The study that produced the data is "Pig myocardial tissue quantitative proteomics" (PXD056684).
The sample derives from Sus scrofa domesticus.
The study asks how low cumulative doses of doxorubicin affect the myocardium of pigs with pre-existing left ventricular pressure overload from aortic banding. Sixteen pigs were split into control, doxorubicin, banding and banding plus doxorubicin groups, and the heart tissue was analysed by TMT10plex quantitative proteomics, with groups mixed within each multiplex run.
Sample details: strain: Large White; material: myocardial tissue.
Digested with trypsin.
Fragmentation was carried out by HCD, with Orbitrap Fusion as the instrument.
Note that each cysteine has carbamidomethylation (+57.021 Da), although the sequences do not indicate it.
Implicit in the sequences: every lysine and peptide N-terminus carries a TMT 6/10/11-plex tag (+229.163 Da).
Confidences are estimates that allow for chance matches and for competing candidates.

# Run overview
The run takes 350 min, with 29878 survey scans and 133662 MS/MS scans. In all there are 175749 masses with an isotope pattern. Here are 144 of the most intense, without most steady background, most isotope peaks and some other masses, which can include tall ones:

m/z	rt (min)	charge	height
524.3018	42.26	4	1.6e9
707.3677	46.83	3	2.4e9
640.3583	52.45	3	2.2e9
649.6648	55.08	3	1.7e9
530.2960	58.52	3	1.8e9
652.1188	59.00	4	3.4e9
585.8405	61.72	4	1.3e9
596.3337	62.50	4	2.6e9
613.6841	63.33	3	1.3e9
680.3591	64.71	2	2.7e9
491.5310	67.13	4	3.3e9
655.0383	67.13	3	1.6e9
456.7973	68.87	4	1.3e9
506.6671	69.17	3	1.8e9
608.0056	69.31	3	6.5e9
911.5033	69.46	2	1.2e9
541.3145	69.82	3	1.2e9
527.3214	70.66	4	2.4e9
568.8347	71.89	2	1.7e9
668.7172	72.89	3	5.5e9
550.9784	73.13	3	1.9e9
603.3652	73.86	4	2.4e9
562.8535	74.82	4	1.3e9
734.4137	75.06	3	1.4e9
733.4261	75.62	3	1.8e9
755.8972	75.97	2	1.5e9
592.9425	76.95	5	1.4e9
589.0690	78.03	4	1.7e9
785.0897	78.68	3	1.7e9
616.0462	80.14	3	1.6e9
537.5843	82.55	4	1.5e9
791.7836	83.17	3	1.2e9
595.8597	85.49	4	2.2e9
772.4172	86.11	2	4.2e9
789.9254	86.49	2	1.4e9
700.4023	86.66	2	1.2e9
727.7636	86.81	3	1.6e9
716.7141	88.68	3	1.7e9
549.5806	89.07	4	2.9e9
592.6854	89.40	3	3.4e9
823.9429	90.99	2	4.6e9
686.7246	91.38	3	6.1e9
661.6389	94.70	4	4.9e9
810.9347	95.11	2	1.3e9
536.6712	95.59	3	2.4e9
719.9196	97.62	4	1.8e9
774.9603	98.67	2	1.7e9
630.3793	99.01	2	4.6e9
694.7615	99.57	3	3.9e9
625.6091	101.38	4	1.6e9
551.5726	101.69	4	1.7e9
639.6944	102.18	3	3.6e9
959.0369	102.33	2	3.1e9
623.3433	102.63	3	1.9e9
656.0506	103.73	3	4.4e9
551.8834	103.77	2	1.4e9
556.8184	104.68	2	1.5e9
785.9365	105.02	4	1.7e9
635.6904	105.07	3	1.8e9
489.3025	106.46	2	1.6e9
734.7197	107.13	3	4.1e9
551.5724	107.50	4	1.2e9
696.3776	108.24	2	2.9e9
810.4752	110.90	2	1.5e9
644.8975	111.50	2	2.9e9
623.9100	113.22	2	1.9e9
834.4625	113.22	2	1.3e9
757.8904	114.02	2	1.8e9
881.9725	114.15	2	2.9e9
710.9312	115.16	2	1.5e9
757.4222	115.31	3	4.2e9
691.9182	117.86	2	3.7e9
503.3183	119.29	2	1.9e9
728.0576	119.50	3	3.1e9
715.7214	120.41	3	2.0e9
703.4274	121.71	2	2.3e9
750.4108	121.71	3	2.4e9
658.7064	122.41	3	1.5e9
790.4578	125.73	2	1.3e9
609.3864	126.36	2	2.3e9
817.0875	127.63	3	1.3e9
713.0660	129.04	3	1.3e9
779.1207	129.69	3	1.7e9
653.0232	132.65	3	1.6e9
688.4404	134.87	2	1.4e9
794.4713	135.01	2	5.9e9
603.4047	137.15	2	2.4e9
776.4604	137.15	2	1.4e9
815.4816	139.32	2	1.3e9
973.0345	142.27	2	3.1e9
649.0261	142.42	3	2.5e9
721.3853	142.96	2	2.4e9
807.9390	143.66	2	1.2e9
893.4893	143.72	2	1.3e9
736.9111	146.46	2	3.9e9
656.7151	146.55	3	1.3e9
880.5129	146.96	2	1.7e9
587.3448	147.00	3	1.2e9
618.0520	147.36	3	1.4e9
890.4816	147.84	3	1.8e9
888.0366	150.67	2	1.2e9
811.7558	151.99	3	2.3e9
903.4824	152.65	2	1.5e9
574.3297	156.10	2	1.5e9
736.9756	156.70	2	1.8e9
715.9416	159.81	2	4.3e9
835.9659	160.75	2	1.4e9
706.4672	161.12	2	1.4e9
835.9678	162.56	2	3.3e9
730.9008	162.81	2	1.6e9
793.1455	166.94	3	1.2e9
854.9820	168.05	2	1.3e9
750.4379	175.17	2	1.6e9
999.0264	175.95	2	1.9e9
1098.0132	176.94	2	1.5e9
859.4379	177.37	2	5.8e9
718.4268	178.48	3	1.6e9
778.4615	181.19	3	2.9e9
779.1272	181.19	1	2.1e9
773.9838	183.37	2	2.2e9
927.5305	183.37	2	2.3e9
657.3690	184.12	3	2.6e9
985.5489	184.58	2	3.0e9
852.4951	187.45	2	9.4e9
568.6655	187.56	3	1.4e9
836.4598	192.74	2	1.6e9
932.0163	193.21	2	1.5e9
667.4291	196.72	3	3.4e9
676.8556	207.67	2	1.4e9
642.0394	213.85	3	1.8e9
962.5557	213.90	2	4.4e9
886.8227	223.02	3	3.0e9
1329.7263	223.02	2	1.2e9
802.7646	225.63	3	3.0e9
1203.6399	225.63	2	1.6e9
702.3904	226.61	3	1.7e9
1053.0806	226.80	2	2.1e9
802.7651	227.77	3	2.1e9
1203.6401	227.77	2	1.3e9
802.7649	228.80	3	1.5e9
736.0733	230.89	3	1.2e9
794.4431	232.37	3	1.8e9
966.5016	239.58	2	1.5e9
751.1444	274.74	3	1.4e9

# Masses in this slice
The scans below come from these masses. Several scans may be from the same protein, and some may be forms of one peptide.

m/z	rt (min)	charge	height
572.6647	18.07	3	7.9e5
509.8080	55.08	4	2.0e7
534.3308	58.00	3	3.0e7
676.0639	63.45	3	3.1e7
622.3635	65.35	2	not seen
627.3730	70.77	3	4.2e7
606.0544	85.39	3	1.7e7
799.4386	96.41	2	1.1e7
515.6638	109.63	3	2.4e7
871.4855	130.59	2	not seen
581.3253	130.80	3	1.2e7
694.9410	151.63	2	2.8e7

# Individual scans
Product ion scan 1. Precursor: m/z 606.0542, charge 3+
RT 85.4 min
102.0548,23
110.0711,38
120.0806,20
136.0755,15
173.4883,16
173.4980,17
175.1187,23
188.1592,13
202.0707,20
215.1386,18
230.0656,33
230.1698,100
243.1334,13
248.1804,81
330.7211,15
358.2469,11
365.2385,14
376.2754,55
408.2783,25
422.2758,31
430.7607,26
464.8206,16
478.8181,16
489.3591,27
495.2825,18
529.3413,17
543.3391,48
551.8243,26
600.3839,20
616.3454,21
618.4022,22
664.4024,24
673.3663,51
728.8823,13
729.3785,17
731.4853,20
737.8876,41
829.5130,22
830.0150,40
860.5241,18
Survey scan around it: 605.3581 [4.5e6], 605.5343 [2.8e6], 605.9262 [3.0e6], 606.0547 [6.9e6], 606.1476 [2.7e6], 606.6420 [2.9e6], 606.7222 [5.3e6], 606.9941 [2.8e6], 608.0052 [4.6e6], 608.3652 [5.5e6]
Rank 1: KQQLEIELK (0.99)
Assigned peaks:
102.0548: imm E
230.1698: cleaved tag
358.2469: b(2)++
376.2754: y(1)
422.2758: b(3)++
478.8181: b(4)++
489.3591: y(2)
543.3391: b(5)++
600.3839: p-NH3+++
618.4022: y(3)
664.4024: b(7)++
731.4853: y(4)
860.5241: y(5)

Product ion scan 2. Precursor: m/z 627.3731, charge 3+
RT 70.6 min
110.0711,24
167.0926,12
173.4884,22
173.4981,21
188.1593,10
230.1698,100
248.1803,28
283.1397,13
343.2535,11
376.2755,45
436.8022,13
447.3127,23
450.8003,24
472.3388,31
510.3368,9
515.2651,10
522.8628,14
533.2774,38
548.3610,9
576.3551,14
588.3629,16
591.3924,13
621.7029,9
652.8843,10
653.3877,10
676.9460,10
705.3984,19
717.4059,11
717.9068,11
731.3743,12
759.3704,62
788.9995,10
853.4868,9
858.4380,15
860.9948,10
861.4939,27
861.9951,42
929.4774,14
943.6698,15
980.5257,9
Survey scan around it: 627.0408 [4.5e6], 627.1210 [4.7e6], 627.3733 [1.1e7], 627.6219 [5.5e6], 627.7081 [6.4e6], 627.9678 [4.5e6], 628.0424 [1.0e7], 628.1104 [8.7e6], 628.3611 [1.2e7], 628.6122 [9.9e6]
Rank 1: LKAEFQEEAK (0.99)
Assigned peaks:
230.1698: cleaved tag
343.2535: b(1)
376.2755: y(1)
447.3127: y(2)
450.8003: b(4)++
576.3551: y(3)
588.3629: b(6)++
621.7029: p-NH3+++
652.8843: b(7)++
653.3877: b(7)++ isotope
705.3984: y(4)
717.4059: b(8)++
717.9068: b(8)++ isotope
980.5257: y(6)
Another precursor seems to contribute: DSTPEVAPQGLHTPLKK/4 at m/z 627.12, with b(3) 533.2774, b(5) 759.3704, b(6) 858.4380, b(7) 929.4774, y(4) 943.6698

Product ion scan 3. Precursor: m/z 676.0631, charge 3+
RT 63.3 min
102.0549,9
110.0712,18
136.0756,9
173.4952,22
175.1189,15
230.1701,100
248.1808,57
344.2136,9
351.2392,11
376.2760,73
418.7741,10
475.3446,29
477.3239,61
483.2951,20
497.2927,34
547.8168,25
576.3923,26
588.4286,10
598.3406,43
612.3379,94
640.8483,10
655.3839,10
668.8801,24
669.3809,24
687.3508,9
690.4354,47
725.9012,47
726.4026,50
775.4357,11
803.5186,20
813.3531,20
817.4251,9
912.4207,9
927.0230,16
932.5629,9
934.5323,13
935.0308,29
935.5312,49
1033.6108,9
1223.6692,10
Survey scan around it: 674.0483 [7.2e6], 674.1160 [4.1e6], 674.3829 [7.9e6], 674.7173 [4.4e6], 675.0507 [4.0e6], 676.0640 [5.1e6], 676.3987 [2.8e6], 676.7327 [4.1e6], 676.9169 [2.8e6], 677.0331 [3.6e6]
Rank 1: NKYETEINVTK (0.99)
Assigned peaks:
102.0549: imm E
136.0756: imm Y
230.1701: cleaved tag
344.2136: b(1)
351.2392: b(2)++
376.2760: y(1)
477.3239: y(2)
497.2927: b(4)++
547.8168: b(5)++
576.3923: y(3)
612.3379: b(6)++
668.8801: b(7)++
669.3809: b(7)++ isotope
690.4354: y(4)
725.9012: b(8)++
726.4026: b(8)++ isotope
775.4357: b(9)++
803.5186: y(5)
932.5629: y(6)
1033.6108: y(7)
1223.6692: b(6)

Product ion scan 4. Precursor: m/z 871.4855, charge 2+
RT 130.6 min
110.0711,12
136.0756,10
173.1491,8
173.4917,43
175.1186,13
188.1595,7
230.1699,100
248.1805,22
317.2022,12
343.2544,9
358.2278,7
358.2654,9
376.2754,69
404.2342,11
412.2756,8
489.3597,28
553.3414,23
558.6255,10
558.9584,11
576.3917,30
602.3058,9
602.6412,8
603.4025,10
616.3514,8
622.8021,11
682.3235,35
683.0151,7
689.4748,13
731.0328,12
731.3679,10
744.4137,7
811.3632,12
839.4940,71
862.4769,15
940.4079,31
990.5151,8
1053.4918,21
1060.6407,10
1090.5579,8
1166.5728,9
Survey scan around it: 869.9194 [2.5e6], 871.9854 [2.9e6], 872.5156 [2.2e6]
Rank 1: SSYDEEIISLK (0.99)
Assigned peaks:
136.0756: imm Y
230.1699: cleaved tag
317.2022: b(1)
358.2654: y(1)-H2O
376.2754: y(1)
404.2342: b(2)
489.3597: y(2)
576.3917: y(3)
682.3235: b(4)
689.4748: y(4)
811.3632: b(5)
862.4769: p-H2O++
940.4079: b(6)
1053.4918: b(7)
1060.6407: y(7)
1166.5728: b(8)

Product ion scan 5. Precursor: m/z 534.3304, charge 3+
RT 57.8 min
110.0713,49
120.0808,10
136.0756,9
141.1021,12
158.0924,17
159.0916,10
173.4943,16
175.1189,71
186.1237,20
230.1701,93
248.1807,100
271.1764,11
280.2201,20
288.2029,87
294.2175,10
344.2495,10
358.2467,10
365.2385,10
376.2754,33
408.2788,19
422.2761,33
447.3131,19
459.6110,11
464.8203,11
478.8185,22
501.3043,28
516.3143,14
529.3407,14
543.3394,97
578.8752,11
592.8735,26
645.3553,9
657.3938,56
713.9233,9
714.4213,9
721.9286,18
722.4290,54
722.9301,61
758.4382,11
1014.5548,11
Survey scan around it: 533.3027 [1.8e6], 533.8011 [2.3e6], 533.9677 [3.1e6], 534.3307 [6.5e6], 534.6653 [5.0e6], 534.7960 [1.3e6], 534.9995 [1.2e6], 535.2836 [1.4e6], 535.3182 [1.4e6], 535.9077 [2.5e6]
Rank 1: KQQLEVELR (0.99)
Assigned peaks:
158.0924: y(1)-NH3
175.1189: y(1)
230.1701: cleaved tag
271.1764: y(2)-NH3
288.2029: y(2)
294.2175: b(1)++
358.2467: b(2)++
422.2761: b(3)++
478.8185: b(4)++
516.3143: y(4)
543.3394: b(5)++
592.8735: b(6)++
645.3553: y(5)
657.3938: b(7)++
758.4382: y(6)
1014.5548: y(8)

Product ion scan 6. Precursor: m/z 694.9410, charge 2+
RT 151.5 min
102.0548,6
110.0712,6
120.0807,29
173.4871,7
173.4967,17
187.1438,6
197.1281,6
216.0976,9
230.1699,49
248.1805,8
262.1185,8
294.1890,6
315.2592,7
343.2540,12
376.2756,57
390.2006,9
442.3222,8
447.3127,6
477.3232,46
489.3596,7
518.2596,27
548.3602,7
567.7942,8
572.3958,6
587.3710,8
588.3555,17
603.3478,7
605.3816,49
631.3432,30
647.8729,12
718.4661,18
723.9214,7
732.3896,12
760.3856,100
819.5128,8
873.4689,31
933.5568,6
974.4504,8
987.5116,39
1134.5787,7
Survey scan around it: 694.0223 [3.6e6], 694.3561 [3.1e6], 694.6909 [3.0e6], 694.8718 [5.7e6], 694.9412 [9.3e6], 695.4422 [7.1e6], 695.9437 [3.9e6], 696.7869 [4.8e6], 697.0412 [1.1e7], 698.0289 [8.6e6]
Rank 1: LVSLEELK (0.70); else LNTLLQTK (0.15); else something else (0.15)
Assigned peaks, assuming the first:
102.0548: imm E
230.1699: cleaved tag
315.2592: a(1)
343.2540: b(1)
376.2756: y(1)
442.3222: b(2)
489.3596: y(2)

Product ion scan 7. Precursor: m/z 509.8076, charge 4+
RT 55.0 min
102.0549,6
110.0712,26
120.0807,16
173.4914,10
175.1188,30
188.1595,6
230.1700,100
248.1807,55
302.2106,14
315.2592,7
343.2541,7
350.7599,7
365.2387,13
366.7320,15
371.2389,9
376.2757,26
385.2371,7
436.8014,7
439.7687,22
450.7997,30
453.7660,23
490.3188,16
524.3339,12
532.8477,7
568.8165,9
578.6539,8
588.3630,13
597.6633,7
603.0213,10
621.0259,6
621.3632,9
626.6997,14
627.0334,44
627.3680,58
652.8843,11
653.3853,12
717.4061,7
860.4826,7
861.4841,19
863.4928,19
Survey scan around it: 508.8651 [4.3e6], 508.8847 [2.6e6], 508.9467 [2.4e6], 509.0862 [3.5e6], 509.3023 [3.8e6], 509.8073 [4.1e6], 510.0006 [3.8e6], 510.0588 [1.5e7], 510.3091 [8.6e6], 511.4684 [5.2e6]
Against scan 2, the neutral mass is about 156.10 Da heavier. The peaks in common include scan 2's b(1), b(4)++, b(6)++, b(7)++ and b(8)++.
Rank 1: LKAEFQEEAKR (0.99)
Assigned peaks:
102.0549: imm E
120.0807: imm F
175.1188: y(1)
230.1700: cleaved tag
302.2106: y(3)++
315.2592: a(1)
343.2541: b(1)
350.7599: b(2)++
366.7320: y(4)++
450.7997: b(4)++
524.3339: b(5)++
568.8165: y(7)++
588.3630: b(6)++
652.8843: b(7)++
653.3853: b(7)++ isotope
717.4061: b(8)++

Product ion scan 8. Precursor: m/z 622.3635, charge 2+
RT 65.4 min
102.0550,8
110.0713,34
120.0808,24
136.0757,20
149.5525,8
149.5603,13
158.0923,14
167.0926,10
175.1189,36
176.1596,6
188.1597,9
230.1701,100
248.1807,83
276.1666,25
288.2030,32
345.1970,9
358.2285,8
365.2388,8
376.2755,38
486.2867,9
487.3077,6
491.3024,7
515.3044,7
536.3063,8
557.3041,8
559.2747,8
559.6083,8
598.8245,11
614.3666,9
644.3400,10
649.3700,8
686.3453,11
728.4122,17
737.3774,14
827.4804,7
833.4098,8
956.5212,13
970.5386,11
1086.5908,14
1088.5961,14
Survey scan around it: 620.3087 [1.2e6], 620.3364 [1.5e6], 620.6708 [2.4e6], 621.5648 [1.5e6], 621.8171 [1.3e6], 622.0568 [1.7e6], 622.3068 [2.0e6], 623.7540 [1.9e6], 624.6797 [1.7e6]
Rank 1: QQLEVELR (0.99)
Assigned peaks:
102.0550: imm E
158.0923: y(1)-NH3
175.1189: y(1)
230.1701: cleaved tag
288.2030: y(2)
358.2285: b(1)
486.2867: b(2)
728.4122: b(4)
827.4804: b(5)
956.5212: b(6)

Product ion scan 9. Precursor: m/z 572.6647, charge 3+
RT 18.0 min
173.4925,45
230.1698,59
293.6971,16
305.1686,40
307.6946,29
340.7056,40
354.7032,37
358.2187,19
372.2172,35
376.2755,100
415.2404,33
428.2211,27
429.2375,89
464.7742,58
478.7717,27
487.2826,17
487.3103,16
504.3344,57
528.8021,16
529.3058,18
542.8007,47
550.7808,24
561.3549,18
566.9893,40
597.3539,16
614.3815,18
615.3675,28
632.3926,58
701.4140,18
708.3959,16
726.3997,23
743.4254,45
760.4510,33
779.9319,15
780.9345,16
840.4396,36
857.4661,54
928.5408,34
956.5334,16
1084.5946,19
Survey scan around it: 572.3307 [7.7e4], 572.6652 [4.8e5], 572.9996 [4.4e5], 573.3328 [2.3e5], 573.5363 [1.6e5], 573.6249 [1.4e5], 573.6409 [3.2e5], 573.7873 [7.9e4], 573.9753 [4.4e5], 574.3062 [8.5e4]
Rank 1: RVEENVQQQK (0.99)
Assigned peaks:
230.1698: cleaved tag
307.6946: b(3)++
372.2172: b(4)++
376.2755: y(1)
429.2375: b(5)++
478.7717: b(6)++
487.2826: y(6)++
487.3103: y(2)-NH3
504.3344: y(2)
542.8007: b(7)++
566.9893: p-NH3+++
597.3539: b(3)-NH3
614.3815: b(3)
615.3675: y(3)-NH3
632.3926: y(3)
726.3997: b(4)-NH3
743.4254: b(4)
760.4510: y(4)
840.4396: b(5)-NH3
857.4661: b(5)
928.5408: a(6)
956.5334: b(6)
1084.5946: b(7)

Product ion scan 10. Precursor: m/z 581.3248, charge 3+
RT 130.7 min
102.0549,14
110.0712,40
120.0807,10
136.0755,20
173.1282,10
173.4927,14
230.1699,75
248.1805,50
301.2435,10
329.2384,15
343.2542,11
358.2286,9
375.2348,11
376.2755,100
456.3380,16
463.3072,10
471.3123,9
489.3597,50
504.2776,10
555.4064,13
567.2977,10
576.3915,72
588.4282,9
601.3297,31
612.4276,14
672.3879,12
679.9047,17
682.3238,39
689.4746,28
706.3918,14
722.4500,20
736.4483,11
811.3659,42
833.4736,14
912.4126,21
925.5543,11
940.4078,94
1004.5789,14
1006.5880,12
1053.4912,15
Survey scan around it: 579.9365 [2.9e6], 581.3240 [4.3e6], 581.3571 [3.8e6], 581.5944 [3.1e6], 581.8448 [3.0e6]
The same neutral mass as scan 4, at another charge and at about the same time. The peaks in common include that scan's b(4), b(5), b(6), b(7), y(1), y(2), y(3) and y(4).
Rank 1: SSYDEEIISLK (0.99)
Assigned peaks:
102.0549: imm E
136.0755: imm Y
230.1699: cleaved tag
376.2755: y(1)
489.3597: y(2)
567.2977: b(3)
576.3915: y(3)
682.3238: b(4)
689.4746: y(4)
811.3659: b(5)
912.4126: a(6)
940.4078: b(6)
1053.4912: b(7)
Another precursor seems to contribute: ILVGPSEIGDASK/3 at m/z 582.01, with b(2) 456.3380, y(2) 463.3072, b(3) 555.4064, b(4) 612.4276, y(5) 706.3918, b(7) 925.5543

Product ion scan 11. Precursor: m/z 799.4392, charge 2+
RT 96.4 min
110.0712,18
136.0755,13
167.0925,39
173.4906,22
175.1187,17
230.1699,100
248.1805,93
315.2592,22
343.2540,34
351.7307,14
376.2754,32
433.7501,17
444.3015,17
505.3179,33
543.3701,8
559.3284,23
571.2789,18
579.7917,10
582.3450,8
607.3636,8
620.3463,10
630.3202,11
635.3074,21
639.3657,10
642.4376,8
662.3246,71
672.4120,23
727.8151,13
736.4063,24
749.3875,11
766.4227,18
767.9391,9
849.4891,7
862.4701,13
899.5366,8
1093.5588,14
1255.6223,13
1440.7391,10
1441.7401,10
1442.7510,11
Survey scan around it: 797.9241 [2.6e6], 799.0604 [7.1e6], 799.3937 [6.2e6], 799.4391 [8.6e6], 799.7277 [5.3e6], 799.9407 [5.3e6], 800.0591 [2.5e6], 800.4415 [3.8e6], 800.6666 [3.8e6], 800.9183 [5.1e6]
Rank 1: LTYEIEDEK (0.99)
Assigned peaks:
136.0755: imm Y
230.1699: cleaved tag
315.2592: a(1)
343.2540: b(1)
376.2754: y(1)
444.3015: b(2)
505.3179: y(2)
607.3636: b(3)
620.3463: y(3)
736.4063: b(4)
749.3875: y(4)
849.4891: b(5)
862.4701: y(5)
1093.5588: b(7)
1255.6223: y(8)
Another precursor seems to contribute: ITVVAGEYNTEETEPTEQR/3 at m/z 799.06, with y(1) 175.1187, b(3) 543.3701, y(5) 630.3202, b(4) 642.4376, b(7) 899.5366

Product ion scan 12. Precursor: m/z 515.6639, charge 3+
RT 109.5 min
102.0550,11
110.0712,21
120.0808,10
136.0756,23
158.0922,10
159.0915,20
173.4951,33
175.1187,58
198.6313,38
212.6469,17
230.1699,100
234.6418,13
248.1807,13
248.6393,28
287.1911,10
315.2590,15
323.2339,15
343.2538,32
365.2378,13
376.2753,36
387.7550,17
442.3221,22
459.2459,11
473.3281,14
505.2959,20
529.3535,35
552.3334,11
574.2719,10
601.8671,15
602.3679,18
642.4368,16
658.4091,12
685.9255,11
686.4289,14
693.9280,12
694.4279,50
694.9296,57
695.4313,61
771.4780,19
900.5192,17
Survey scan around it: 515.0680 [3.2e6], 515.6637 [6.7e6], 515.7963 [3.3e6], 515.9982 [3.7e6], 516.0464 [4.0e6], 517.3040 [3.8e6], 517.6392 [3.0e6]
Rank 1: LVSLEELKR (0.99)
Assigned peaks:
102.0550: imm E
158.0922: y(1)-NH3
175.1187: y(1)
230.1699: cleaved tag
315.2590: a(1)
323.2339: y(3)++
343.2538: b(1)
387.7550: y(4)++
442.3221: b(2)
529.3535: b(3)
552.3334: y(7)++
601.8671: y(8)++
602.3679: y(8)++ isotope
642.4368: b(4)
771.4780: b(5)
900.5192: b(6)

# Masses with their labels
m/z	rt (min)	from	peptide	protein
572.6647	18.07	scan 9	RVEENVQQQK	Desmoplakin (A0A480EUM4)
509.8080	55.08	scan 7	LKAEFQEEAKR	Desmoplakin (A0A480EUM4)
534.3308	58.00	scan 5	KQQLEVELR	Desmoplakin (A0A480EUM4)
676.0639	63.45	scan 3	NKYETEINVTK	Desmoplakin (A0A480EUM4)
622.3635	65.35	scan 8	QQLEVELR	Desmoplakin (A0A480EUM4)
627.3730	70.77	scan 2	LKAEFQEEAK	Desmoplakin (A0A480EUM4)
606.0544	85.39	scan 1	KQQLEIELK	Desmoplakin (A0A480EUM4)
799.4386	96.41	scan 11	LTYEIEDEK	Desmoplakin (A0A480EUM4)
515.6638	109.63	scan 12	LVSLEELKR	Desmoplakin (A0A480EUM4)
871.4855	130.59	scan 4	SSYDEEIISLK	Desmoplakin (A0A480EUM4)
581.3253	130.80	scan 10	SSYDEEIISLK	Desmoplakin (A0A480EUM4)
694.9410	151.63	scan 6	LVSLEELK (uncertain)	Desmoplakin (A0A480EUM4), if the peptide is right

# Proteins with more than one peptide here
- Scans 1, 2, 3, 4, 5, 7, 8, 9, 10, 11 and 12: 10 peptides of Desmoplakin (A0A480EUM4). These scans cover residues 1085-1093, 1123-1131, 1217-1227, 1297-1305, 1339-1349, 1362-1372, 1434-1443 and 1453-1461 of its 2885 residues. Scan 6 may belong here too.